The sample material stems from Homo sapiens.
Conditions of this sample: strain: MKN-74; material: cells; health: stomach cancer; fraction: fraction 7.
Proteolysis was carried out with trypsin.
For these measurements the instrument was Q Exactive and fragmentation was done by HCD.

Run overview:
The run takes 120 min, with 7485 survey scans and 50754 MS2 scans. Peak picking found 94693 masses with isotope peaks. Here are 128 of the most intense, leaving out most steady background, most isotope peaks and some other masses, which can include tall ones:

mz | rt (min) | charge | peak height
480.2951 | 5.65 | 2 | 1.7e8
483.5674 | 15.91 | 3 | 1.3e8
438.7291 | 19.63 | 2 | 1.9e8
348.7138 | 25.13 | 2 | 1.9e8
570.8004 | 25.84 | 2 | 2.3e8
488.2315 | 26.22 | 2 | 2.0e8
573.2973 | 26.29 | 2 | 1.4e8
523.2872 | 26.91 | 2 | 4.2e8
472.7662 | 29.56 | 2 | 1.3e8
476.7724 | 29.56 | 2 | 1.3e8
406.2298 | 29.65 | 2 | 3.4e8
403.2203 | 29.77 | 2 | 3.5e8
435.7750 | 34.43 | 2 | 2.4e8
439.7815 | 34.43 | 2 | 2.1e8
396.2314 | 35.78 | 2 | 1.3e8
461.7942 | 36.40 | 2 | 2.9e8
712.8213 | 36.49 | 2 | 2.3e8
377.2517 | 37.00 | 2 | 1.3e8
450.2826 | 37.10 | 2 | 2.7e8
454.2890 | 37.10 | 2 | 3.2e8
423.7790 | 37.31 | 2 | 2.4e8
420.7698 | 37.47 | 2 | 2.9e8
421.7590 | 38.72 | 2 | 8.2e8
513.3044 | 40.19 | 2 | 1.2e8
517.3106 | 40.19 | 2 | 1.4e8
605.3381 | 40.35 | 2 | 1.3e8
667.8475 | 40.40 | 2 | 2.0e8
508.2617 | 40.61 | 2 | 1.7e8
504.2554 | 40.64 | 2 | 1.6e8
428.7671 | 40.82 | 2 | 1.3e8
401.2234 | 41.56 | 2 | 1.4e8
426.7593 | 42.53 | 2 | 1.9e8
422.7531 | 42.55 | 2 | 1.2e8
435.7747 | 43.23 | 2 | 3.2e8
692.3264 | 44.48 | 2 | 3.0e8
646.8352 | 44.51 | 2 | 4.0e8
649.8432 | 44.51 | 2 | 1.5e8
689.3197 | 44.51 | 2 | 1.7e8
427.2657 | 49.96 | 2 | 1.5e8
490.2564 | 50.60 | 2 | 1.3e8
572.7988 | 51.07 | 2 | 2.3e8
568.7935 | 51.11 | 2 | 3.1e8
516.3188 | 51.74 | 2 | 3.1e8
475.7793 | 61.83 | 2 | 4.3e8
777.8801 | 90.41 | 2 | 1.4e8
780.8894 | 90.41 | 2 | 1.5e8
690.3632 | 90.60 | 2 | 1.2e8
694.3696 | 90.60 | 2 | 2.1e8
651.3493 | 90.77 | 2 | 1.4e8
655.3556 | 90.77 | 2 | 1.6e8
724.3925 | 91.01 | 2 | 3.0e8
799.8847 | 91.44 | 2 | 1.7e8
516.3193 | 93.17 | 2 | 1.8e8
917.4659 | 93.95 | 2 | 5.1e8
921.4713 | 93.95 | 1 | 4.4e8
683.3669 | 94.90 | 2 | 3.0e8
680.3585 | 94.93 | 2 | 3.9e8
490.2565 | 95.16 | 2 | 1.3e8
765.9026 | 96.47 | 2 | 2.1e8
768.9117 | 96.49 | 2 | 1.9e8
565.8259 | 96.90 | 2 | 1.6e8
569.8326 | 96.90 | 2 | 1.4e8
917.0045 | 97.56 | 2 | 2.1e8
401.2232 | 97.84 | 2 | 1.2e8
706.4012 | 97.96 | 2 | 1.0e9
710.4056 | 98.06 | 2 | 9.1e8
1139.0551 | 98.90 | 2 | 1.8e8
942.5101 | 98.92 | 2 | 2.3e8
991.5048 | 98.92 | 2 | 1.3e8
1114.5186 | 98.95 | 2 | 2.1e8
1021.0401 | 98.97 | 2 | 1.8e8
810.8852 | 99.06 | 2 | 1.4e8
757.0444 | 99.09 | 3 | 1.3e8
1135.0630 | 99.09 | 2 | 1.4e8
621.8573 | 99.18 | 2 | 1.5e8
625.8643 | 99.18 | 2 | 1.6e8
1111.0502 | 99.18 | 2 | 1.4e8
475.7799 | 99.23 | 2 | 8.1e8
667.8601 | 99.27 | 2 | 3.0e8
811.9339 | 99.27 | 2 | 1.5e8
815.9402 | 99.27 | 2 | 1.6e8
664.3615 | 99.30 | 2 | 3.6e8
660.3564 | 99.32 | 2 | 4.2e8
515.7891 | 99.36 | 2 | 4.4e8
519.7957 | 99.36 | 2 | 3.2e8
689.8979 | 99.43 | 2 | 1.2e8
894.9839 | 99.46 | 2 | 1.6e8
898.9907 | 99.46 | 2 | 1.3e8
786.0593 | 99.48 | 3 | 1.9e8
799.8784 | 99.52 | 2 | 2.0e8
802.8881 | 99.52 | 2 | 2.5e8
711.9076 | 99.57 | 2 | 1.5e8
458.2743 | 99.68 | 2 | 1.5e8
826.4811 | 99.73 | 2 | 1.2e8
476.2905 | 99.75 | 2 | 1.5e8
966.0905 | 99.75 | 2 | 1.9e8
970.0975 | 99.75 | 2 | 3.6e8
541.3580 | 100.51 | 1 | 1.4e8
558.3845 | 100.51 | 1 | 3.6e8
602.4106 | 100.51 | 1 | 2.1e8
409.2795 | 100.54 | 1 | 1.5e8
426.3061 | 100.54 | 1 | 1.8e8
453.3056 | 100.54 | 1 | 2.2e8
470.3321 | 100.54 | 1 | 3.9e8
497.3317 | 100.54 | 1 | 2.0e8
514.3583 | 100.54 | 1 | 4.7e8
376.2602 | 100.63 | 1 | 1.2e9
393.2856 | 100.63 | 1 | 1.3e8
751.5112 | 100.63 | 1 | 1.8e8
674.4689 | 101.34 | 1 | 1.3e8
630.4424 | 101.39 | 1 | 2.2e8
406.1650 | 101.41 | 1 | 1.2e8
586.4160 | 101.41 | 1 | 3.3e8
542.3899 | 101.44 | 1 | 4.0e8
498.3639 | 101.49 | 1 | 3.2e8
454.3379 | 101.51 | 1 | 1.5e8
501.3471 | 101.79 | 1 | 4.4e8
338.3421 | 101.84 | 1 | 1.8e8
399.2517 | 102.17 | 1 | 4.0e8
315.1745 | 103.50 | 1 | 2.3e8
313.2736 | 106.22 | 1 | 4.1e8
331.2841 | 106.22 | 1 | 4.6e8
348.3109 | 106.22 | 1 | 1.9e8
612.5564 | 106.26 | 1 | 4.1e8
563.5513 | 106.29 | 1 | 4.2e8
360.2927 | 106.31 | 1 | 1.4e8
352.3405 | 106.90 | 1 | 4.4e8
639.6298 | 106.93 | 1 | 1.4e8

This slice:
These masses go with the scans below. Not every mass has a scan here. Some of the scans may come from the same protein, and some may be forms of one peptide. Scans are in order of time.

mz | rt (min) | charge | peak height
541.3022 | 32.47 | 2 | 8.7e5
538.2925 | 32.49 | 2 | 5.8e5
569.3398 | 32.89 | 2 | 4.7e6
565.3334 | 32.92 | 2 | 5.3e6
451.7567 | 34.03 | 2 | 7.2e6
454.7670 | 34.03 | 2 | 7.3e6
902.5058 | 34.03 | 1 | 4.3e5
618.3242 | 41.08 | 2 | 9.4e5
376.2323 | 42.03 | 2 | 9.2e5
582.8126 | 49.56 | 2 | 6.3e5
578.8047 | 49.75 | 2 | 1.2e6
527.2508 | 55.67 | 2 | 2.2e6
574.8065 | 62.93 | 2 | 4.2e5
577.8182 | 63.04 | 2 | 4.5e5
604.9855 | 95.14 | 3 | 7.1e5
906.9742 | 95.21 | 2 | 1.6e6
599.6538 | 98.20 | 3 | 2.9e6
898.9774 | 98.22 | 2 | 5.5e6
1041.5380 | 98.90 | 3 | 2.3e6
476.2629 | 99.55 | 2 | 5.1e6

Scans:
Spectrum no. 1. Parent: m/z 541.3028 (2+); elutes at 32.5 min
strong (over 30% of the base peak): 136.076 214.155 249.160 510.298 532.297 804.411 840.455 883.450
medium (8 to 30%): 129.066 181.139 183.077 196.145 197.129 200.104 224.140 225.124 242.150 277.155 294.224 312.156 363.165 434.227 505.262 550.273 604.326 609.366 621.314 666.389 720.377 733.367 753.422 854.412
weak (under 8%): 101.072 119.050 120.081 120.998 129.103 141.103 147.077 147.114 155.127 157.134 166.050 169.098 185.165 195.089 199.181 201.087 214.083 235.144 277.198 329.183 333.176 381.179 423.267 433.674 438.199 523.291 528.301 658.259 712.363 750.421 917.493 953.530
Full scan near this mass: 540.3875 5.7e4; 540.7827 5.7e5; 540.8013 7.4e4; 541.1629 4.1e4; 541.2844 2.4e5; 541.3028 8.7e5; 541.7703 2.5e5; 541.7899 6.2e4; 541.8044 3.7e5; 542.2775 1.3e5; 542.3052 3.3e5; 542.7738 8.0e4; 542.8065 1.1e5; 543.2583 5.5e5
Likeliest peptide: QLSSGVSEIR(+6) (firm)
Protein: Heat shock protein beta-1 (HSPB1, P04792)
Annotation: 181.139 [y1]; 294.224 [y2]; 423.267 [y3]; 510.298 [y4]; 609.366 [y5]; 666.389 [y6]; 753.422 [y7]; 840.455 [y8]; 953.530 [y9]; 242.150 [b2]; 329.183 [b3]; 277.198 [y2-NH3]; 224.140 [b2-H2O]; 225.124 [b2-NH3]; 312.156 [b3-NH3]; 883.450 [b9-H2O]; 101.072 [a1]; 214.155 [a2]; 532.297 [prec-H2O(2+)]

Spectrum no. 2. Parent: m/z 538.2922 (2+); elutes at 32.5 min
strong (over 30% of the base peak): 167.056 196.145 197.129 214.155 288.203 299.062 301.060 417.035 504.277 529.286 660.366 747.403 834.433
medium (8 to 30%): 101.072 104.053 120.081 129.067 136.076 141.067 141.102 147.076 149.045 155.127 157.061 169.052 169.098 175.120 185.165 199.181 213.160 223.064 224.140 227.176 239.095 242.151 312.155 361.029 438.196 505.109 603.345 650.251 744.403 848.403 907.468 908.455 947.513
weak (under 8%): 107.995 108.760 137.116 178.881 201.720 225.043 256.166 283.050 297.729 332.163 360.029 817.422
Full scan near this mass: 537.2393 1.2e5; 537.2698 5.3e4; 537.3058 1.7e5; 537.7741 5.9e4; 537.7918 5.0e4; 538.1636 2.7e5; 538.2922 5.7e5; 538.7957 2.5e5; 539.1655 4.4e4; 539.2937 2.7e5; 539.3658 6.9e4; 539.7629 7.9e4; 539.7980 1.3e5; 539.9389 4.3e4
Compared with scan 1, the neutral mass is about 6.02 Da lighter. Recurring here: scan 1's b2. Shifted by that mass: that scan's y1 to 175.120, y2 to 288.203, y4 to 504.277, y5 to 603.345, y6 to 660.366.
Likeliest peptide: QLSSGVSEIR (firm)
Protein: Heat shock protein beta-1 (HSPB1, P04792)
Annotation: 175.120 [y1]; 288.203 [y2]; 504.277 [y4]; 603.345 [y5]; 660.366 [y6]; 747.403 [y7]; 834.433 [y8]; 947.513 [y9]; 242.151 [b2]; 224.140 [b2-H2O]; 312.155 [b3-NH3]; 101.072 [a1]; 214.155 [a2]; 529.286 [prec-H2O(2+)]

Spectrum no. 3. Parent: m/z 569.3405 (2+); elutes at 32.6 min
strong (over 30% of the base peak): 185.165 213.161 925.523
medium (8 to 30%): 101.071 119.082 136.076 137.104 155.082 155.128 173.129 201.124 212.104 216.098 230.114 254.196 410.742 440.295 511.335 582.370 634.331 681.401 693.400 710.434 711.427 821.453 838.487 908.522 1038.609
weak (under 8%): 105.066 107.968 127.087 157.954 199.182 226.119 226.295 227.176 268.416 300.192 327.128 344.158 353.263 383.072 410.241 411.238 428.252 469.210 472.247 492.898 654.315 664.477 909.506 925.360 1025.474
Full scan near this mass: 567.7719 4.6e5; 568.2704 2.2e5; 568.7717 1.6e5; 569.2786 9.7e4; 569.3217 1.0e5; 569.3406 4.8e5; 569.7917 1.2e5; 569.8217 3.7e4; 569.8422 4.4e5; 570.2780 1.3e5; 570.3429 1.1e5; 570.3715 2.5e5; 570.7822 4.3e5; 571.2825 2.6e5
Likeliest peptide: VLSQQAASVVK(+8) (firm)
Protein: Adenylosuccinate lyase (ADSL, P30566)
Annotation: 155.128 [y1]; 254.196 [y2]; 353.263 [y3]; 440.295 [y4]; 511.335 [y5]; 582.370 [y6]; 710.434 [y7]; 838.487 [y8]; 925.523 [y9]; 1038.609 [y10]; 213.161 [b2]; 300.192 [b3]; 428.252 [b4]; 693.400 [y7-NH3]; 410.742 [y8-H2O(2+)]; 411.238 [y8-NH3(2+)]; 410.241 [b4-H2O]; 185.165 [a2]; 173.129 [int(LS-CO)]; 201.124 [int(LS)]; 212.104 [int(AAS-H2O)]; 216.098 [int(SQ)]; 230.114 [int(AAS)]; 344.158 [int(SQQ)]; 101.071 [Q immonium]

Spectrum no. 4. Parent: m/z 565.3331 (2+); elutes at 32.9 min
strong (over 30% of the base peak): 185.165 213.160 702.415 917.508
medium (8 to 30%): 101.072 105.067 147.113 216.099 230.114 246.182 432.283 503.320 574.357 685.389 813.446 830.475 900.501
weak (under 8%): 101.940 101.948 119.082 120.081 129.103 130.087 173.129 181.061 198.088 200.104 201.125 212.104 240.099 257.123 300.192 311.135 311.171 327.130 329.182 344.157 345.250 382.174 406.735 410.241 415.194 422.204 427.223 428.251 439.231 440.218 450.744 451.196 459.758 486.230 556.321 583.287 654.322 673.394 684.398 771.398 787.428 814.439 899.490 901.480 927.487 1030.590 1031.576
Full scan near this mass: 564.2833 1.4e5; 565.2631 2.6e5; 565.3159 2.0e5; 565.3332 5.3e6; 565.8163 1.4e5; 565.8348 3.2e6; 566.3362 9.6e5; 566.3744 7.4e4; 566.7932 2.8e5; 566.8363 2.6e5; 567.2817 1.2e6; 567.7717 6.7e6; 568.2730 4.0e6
Compared with scan 3, this peptide measures about 8.01 Da lighter. Recurring here: scan 3's b2, b3 and b4. Moved by the same mass: that scan's y1 to 147.113, y2 to 246.182, y3 to 345.250, y4 to 432.283, y5 to 503.320.
Likeliest peptide: VLSQQAASVVK (firm)
Protein: Adenylosuccinate lyase (ADSL, P30566)
Annotation: 147.113 [y1]; 246.182 [y2]; 345.250 [y3]; 432.283 [y4]; 503.320 [y5]; 574.357 [y6]; 702.415 [y7]; 830.475 [y8]; 917.508 [y9]; 1030.590 [y10]; 213.160 [b2]; 300.192 [b3]; 428.251 [b4]; 129.103 [y1-H2O]; 130.087 [y1-NH3]; 685.389 [y7-NH3]; 813.446 [y8-NH3]; 406.735 [y8-H2O(2+)]; 899.490 [y9-H2O]; 450.744 [y9-NH3(2+)]; 410.241 [b4-H2O]; 185.165 [a2]; 173.129 [int(LS-CO)]; 198.088 [int(SQ-H2O)]; 200.104 [int(QA)]; 201.125 [int(LS)]; 212.104 [int(AAS-H2O)]; 216.099 [int(SQ)]; 230.114 [int(AAS)]; 257.123 [int(QQ)]; 311.171 [int(LSQ-H2O)]; 329.182 [int(LSQ)]; 344.157 [int(SQQ)]; 415.194 [int(SQQA)]; 101.072 [Q immonium]

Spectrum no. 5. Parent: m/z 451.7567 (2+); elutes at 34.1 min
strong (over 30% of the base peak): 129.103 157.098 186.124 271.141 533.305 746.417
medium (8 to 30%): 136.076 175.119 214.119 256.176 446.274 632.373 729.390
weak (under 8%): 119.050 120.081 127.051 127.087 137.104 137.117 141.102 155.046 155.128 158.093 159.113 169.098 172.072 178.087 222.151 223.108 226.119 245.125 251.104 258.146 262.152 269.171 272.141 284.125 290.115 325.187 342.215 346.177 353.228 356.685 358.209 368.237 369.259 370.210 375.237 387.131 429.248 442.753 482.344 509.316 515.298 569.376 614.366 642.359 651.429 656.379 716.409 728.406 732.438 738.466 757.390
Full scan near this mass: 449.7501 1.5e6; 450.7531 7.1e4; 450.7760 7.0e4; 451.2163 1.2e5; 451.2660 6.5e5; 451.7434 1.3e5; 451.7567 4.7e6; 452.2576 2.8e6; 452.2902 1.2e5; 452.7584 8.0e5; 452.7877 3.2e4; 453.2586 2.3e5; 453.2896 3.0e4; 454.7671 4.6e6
Likeliest peptide: GVNVSALSR (firm)
Protein: V-type proton ATPase catalytic subunit A (ATP6V1A, P38606)
Annotation: 175.119 [y1]; 262.152 [y2]; 375.237 [y3]; 446.274 [y4]; 533.305 [y5]; 632.373 [y6]; 746.417 [y7]; 157.098 [b2]; 271.141 [b3]; 370.210 [b4]; 158.093 [y1-NH3]; 245.125 [y2-NH3]; 358.209 [y3-NH3]; 429.248 [y4-NH3]; 515.298 [y5-H2O]; 614.366 [y6-H2O]; 729.390 [y7-NH3]; 129.103 [a2]; 342.215 [a4]; 442.753 [prec-H2O(2+)]; 186.124 [int(VN-CO)]; 214.119 [int(VN)]; 258.146 [int(VSA)]

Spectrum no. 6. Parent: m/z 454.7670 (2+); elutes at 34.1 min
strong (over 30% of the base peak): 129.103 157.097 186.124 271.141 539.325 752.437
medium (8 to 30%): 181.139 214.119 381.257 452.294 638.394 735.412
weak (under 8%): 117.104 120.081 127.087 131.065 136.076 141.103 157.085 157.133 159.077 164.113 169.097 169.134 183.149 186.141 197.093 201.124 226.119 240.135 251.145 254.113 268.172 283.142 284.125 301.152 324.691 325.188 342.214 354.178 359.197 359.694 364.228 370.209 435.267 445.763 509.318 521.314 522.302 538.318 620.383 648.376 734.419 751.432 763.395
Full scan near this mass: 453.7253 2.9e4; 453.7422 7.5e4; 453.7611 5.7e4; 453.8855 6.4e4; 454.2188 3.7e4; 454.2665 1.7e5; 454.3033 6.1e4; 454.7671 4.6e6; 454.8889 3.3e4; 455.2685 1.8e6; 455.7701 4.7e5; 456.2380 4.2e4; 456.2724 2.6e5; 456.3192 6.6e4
Against scan 5, the neutral mass is about 6.02 Da heavier. Recurring here: that scan's b2, b3 and b4. Moved by the same mass: scan 5's y1 to 181.139, y2 to 268.172, y3 to 381.257, y4 to 452.294, y5 to 539.325.
Likeliest peptide: GVNVSALSR(+6) (firm)
Protein: V-type proton ATPase catalytic subunit A (ATP6V1A, P38606)
Annotation: 181.139 [y1]; 268.172 [y2]; 381.257 [y3]; 452.294 [y4]; 539.325 [y5]; 638.394 [y6]; 752.437 [y7]; 157.097 [b2]; 271.141 [b3]; 370.209 [b4]; 164.113 [y1-NH3]; 251.145 [y2-NH3]; 364.228 [y3-NH3]; 435.267 [y4-NH3]; 521.314 [y5-H2O]; 522.302 [y5-NH3]; 620.383 [y6-H2O]; 735.412 [y7-NH3]; 254.113 [b3-NH3]; 129.103 [a2]; 342.214 [a4]; 445.763 [prec-H2O(2+)]; 159.077 [int(SA)]; 186.124 [int(VN-CO)]; 201.124 [int(LS)]; 214.119 [int(VN)]; 283.142 [int(NVS-H2O)]; 301.152 [int(NVS)]

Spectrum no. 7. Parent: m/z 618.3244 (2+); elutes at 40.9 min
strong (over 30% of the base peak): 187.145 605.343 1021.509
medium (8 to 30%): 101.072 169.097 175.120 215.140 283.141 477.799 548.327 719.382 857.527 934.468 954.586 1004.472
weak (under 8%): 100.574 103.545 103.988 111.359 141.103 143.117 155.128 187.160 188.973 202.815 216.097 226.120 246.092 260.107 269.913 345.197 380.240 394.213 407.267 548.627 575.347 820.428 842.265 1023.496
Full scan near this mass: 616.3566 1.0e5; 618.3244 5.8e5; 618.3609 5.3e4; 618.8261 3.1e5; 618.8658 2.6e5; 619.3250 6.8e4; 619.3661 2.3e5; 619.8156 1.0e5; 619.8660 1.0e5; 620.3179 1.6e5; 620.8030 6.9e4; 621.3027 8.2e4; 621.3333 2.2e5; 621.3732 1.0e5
Likeliest peptide: TLSNTNPSFVR (firm)
Protein: Myosin-14 (MYH14, Q7Z406)
Annotation: 175.120 [y1]; 605.343 [y5]; 719.382 [y6]; 820.428 [y7]; 934.468 [y8]; 1021.509 [y9]; 215.140 [b2]; 1004.472 [y9-NH3]; 187.145 [a2]; 216.097 [int(NT)]

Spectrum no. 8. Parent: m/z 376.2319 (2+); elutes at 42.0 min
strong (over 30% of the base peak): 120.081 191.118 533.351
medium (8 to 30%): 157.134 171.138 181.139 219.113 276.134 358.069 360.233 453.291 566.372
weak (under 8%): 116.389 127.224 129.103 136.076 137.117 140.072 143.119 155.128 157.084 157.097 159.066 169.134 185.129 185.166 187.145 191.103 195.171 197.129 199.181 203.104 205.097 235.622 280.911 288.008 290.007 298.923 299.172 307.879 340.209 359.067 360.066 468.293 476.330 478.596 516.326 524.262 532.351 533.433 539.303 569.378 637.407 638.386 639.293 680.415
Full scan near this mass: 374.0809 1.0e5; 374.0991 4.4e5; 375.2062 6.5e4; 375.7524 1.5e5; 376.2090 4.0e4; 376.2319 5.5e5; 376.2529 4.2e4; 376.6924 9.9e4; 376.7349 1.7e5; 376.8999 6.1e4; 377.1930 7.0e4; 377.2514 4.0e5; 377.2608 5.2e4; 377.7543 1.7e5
Likeliest peptide: AFGVPVR(+6) (good)
Protein: Cyclin-dependent kinase 2 (CDK2, P24941)
Annotation: 181.139 [y1]; 476.330 [y4]; 533.351 [y5]; 680.415 [y6]; 219.113 [b2]; 276.134 [b3]; 360.233 [y3-NH3]; 516.326 [y5-NH3]; 191.118 [a2]; 129.103 [int(GV-CO)]; 157.097 [int(GV)]; 169.134 [int(VP-CO)]; 197.129 [int(VP)]; 205.097 [int(FG)]; 120.081 [F immonium]

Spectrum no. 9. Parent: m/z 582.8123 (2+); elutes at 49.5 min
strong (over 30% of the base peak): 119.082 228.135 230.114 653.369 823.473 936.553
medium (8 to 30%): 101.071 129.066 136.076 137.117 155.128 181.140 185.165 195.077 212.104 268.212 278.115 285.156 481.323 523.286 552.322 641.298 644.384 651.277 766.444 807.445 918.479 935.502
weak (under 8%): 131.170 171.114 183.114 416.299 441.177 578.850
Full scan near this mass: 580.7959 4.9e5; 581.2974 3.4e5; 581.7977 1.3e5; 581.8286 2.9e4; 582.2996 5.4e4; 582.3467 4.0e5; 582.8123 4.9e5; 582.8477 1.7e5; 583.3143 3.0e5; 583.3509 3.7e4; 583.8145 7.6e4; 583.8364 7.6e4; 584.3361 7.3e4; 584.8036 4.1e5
Likeliest peptide: TQQYYNVLK(+8) (firm)
Protein: Medium-chain acyl-CoA ligase ACSF2, mitochondrial (ACSF2, Q96CM8)
Annotation: 155.128 [y1]; 268.212 [y2]; 481.323 [y4]; 644.384 [y5]; 807.445 [y6]; 935.502 [y7]; 230.114 [b2]; 137.117 [y1-H2O]; 918.479 [y7-NH3]; 212.104 [b2-H2O]; 441.177 [int(YYN)]; 101.071 [Q immonium]; 136.076 [Y immonium]

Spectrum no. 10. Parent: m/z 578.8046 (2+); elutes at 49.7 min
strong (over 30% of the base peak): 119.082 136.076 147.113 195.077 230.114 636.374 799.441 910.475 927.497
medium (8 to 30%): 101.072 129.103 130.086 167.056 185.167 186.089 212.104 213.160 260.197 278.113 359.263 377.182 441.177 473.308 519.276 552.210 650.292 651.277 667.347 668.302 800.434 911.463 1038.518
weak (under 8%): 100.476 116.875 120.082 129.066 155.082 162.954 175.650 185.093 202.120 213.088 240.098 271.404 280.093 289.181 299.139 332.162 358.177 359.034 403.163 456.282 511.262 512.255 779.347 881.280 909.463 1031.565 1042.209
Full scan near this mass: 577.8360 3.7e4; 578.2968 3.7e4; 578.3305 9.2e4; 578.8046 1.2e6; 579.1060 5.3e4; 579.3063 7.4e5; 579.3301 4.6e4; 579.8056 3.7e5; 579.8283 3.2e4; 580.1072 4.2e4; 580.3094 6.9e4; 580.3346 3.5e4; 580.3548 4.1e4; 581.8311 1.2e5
Compared with scan 9, this peptide measures about 8.02 Da lighter. Shared peaks include that scan's b2. Shifted by that mass: that scan's y1 to 147.113, y2 to 260.197, y4 to 473.308, y5 to 636.374, y6 to 799.441.
Likeliest peptide: TQQYYNVLK (firm)
Protein: Medium-chain acyl-CoA ligase ACSF2, mitochondrial (ACSF2, Q96CM8)
Annotation: 147.113 [y1]; 260.197 [y2]; 359.263 [y3]; 473.308 [y4]; 636.374 [y5]; 799.441 [y6]; 927.497 [y7]; 230.114 [b2]; 358.177 [b3]; 129.103 [y1-H2O]; 130.086 [y1-NH3]; 456.282 [y4-NH3]; 910.475 [y7-NH3]; 1038.518 [y8-NH3]; 212.104 [b2-H2O]; 213.088 [b2-NH3]; 202.120 [a2]; 185.167 [int(VL-CO)]; 213.160 [int(VL)]; 278.113 [int(YN)]; 377.182 [int(YNV)]; 441.177 [int(YYN)]; 101.072 [Q immonium]; 136.076 [Y immonium]

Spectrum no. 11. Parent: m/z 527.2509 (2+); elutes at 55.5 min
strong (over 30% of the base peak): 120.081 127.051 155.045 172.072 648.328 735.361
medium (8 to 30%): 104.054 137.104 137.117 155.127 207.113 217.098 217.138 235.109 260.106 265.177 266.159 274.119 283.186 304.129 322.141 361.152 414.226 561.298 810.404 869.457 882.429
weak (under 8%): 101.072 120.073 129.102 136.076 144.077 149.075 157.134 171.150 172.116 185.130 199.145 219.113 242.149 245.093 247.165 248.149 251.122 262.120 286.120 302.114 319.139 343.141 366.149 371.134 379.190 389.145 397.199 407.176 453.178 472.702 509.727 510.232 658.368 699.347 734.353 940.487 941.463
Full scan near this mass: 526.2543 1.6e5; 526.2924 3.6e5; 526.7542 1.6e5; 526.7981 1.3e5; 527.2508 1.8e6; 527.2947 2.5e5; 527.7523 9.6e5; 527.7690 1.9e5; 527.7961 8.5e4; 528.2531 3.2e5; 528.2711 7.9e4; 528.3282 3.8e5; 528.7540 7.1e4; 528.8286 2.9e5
Likeliest peptide: GNFSSFMQK(+8) (firm)
Protein: Glutamine--fructose-6-phosphate aminotransferase [isomerizing] 1 (GFPT1, Q06210)
Annotation: 155.127 [y1]; 283.186 [y2]; 414.226 [y3]; 561.298 [y4]; 648.328 [y5]; 735.361 [y6]; 882.429 [y7]; 172.072 [b2]; 319.139 [b3]; 137.117 [y1-H2O]; 265.177 [y2-H2O]; 266.159 [y2-NH3]; 397.199 [y3-NH3]; 155.045 [b2-NH3]; 302.114 [b3-NH3]; 389.145 [b4-NH3]; 144.077 [a2]; 207.113 [int(FS-CO)]; 217.098 [int(FS-H2O)]; 235.109 [int(FS)]; 260.106 [int(MQ)]; 262.120 [int(NF)]; 304.129 [int(FSS-H2O)]; 322.141 [int(FSS)]; 366.149 [int(SFM)]; 407.176 [int(FMQ)]; 453.178 [int(SSFM)]; 101.072 [Q immonium]; 104.054 [M immonium]; 120.081 [F immonium]

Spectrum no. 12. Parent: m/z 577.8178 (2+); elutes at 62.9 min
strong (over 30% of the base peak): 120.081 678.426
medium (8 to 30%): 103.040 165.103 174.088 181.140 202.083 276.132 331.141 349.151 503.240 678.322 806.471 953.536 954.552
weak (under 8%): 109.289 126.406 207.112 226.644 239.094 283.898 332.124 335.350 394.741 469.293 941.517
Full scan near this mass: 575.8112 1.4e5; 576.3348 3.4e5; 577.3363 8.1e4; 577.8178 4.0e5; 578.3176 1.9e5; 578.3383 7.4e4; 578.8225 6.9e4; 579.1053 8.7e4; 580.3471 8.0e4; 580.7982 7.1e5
Likeliest peptide: NSFQPISSLR(+6) (fair)
Protein: RNA-binding protein 10 (RBM10, P98175), if the peptide is right
Annotation: 181.140 [y1]; 678.426 [y6]; 806.471 [y7]; 202.083 [b2]; 349.151 [b3]; 394.741 [y7-H2O(2+)]; 331.141 [b3-H2O]; 332.124 [b3-NH3]; 174.088 [a2]; 276.132 [int(FQ)]; 120.081 [F immonium]

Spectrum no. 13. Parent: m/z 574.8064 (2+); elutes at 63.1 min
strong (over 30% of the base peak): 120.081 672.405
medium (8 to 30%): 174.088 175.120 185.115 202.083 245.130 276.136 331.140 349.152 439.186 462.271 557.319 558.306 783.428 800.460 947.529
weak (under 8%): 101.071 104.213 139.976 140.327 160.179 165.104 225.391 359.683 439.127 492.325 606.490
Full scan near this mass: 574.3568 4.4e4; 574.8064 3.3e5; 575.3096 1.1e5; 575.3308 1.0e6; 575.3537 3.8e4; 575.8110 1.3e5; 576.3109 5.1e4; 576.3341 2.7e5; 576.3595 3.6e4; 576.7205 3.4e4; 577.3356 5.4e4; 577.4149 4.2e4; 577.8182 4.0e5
Likeliest peptide: NSFQPISSLR (firm)
Protein: RNA-binding protein 10 (RBM10, P98175)
Annotation: 175.120 [y1]; 462.271 [y4]; 672.405 [y6]; 800.460 [y7]; 947.529 [y8]; 202.083 [b2]; 349.152 [b3]; 783.428 [y7-NH3]; 331.140 [b3-H2O]; 174.088 [a2]; 276.136 [int(FQ)]; 101.071 [Q immonium]; 120.081 [F immonium]

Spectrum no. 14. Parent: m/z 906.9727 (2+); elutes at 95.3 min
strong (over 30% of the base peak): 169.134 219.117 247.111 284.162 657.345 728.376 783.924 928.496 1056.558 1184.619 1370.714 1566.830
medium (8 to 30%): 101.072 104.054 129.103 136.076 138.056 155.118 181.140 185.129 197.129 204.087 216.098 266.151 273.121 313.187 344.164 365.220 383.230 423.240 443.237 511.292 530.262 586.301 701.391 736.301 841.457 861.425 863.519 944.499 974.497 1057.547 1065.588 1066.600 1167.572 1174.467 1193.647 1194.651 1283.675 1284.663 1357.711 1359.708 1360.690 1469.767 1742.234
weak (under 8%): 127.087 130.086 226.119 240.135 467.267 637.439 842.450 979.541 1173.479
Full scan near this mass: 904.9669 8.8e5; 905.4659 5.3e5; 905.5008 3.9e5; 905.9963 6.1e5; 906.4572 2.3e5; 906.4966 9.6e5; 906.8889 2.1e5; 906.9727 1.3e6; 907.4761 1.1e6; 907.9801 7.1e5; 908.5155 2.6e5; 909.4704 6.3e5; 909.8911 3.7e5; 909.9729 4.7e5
Likeliest peptide: M(ox)VPVSVQQSLAAYNQR(+6) (firm)
Protein: Programmed cell death 6-interacting protein (PDCD6IP, Q8WUM4)
Annotation: 181.140 [y1]; 423.240 [y3]; 586.301 [y4]; 657.345 [y5]; 728.376 [y6]; 841.457 [y7]; 928.496 [y8]; 1056.558 [y9]; 1184.619 [y10]; 1283.675 [y11]; 1370.714 [y12]; 1469.767 [y13]; 1566.830 [y14]; 783.924 [y14(2+)]; 247.111 [b2]; 344.164 [b3]; 443.237 [b4]; 530.262 [b5]; 1167.572 [y10-NH3]; 219.117 [a2]; 169.134 [int(VP-CO)]; 185.129 [int(LA)]; 197.129 [int(VP)]; 216.098 [int(QS)]; 266.151 [int(PVS-H2O)]; 284.162 [int(PVS)]; 383.230 [int(VPVS)]; 511.292 [int(PVSVQ)]; 101.072 [Q immonium]; 104.054 [M immonium]; 136.076 [Y immonium]

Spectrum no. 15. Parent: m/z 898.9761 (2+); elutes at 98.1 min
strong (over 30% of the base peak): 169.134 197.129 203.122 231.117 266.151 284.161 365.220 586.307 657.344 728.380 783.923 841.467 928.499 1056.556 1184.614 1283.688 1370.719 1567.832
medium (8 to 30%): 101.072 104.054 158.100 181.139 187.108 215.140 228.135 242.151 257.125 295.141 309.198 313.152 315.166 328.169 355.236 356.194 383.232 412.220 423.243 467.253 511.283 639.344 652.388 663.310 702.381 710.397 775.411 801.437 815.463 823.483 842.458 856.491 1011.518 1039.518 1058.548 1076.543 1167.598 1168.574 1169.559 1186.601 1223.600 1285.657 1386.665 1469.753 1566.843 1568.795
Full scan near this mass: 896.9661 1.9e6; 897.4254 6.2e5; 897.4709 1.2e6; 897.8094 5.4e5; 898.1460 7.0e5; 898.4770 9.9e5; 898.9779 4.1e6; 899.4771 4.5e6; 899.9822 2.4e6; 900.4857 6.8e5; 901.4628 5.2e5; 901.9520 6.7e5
Compared with scan 14, the neutral mass is about 15.99 Da lighter. Shared peaks include scan 14's y7, y8, y9, y10, y11, y12, y14 and y14(2+). Moved by the same mass: scan 14's b2 to 231.117, b3 to 328.169.
Likeliest peptide: MVPVSVQQSLAAYNQR(+6) (firm)
Protein: Programmed cell death 6-interacting protein (PDCD6IP, Q8WUM4)
Annotation: 181.139 [y1]; 309.198 [y2]; 423.243 [y3]; 586.307 [y4]; 657.344 [y5]; 728.380 [y6]; 841.467 [y7]; 928.499 [y8]; 1056.556 [y9]; 1184.614 [y10]; 1283.688 [y11]; 1370.719 [y12]; 1566.843 [y14]; 783.923 [y14(2+)]; 231.117 [b2]; 328.169 [b3]; 1167.598 [y10-NH3]; 775.411 [y14-NH3(2+)]; 203.122 [a2]; 169.134 [int(VP-CO)]; 187.108 [int(VS)]; 197.129 [int(VP)]; 228.135 [int(VQ)]; 257.125 [int(QQ)]; 266.151 [int(PVS-H2O)]; 284.161 [int(PVS)]; 315.166 [int(SVQ)]; 356.194 [int(VQQ)]; 383.232 [int(VPVS)]; 639.344 [int(PVSVQQ)]; 101.072 [Q immonium]; 104.054 [M immonium]

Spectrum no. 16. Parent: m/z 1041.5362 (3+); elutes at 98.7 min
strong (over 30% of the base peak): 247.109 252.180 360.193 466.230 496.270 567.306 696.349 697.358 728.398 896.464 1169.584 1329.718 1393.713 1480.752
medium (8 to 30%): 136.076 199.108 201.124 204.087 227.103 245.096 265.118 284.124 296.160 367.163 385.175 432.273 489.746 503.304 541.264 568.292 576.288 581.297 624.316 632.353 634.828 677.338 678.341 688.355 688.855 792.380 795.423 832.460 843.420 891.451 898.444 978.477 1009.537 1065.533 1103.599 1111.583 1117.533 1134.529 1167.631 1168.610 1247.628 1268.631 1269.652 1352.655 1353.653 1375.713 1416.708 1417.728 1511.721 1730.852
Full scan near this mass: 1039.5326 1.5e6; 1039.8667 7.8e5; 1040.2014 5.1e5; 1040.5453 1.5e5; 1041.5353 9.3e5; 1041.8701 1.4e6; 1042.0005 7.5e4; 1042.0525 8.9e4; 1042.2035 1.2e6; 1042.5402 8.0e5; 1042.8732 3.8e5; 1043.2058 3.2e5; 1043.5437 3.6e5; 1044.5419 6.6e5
Likeliest peptide: YTLPPGVDPTQVSSSLSPEGTLTVEAPM(ox)PK(+8) (good)
Protein: Heat shock protein beta-1 (HSPB1, P04792)
Annotation: 252.180 [y2]; 496.270 [y4]; 567.306 [y5]; 696.349 [y6]; 795.423 [y7]; 896.464 [y8]; 1009.537 [y9]; 1167.631 [y11]; 1393.713 [y13]; 697.358 [y13(2+)]; 1480.752 [y14]; 1247.628 [y24(2+)]; 265.118 [b2]; 728.398 [b7]; 843.420 [b8]; 1169.584 [b11]; 432.273 [y4-CH4SO]; 503.304 [y5-CH4SO]; 632.353 [y6-CH4SO]; 678.341 [y6-H2O]; 832.460 [y8-CH4SO]; 1329.718 [y13-CH4SO]; 1375.713 [y13-H2O]; 688.355 [y13-H2O(2+)]; 688.855 [y13-NH3(2+)]; 247.109 [b2-H2O]; 360.193 [b3-H2O]; 1511.721 [b15-H2O]; 199.108 [int(PT)]; 201.124 [int(SL)]; 227.103 [int(PE)]; 245.096 [int(PM(ox))]; 284.124 [int(PEG)]; 385.175 [int(PEGT)]; 466.230 [int(PPGVD)]; 136.076 [Y immonium]

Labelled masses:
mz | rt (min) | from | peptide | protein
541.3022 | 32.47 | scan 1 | QLSSGVSEIR(+6) | HSPB1
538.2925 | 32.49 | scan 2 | QLSSGVSEIR | HSPB1
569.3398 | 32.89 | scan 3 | VLSQQAASVVK(+8) | ADSL
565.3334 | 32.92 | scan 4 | VLSQQAASVVK | ADSL
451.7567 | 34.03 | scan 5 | GVNVSALSR | ATP6V1A
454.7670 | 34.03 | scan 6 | GVNVSALSR(+6) | ATP6V1A
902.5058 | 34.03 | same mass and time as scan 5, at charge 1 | GVNVSALSR | ATP6V1A
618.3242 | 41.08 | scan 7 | TLSNTNPSFVR | MYH14
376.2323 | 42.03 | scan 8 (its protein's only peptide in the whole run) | AFGVPVR(+6) | CDK2 (rests on one peptide)
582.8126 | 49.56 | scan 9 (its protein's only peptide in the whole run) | TQQYYNVLK(+8) | ACSF2 (rests on one peptide)
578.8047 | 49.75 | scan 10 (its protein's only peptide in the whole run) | TQQYYNVLK | ACSF2 (rests on one peptide)
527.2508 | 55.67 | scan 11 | GNFSSFMQK(+8) | GFPT1
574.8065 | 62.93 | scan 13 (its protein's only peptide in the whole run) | NSFQPISSLR | RBM10 (rests on one peptide)
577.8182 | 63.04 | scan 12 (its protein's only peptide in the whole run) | NSFQPISSLR(+6) (uncertain) | RBM10, if the peptide is right (rests on one peptide)
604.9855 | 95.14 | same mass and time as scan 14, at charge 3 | M(ox)VPVSVQQSLAAYNQR(+6) | PDCD6IP
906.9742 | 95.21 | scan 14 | M(ox)VPVSVQQSLAAYNQR(+6) | PDCD6IP
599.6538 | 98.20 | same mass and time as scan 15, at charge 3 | MVPVSVQQSLAAYNQR(+6) | PDCD6IP
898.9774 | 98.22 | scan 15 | MVPVSVQQSLAAYNQR(+6) | PDCD6IP
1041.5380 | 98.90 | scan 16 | YTLPPGVDPTQVSSSLSPEGTLTVEAPM(ox)PK(+8) | HSPB1
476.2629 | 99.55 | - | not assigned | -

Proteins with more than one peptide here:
- Scans 1, 2 and 16: 2 peptides of Heat shock protein beta-1 (HSPB1, P04792). These scans cover residues 80-89 and 142-171 of its 205 residues.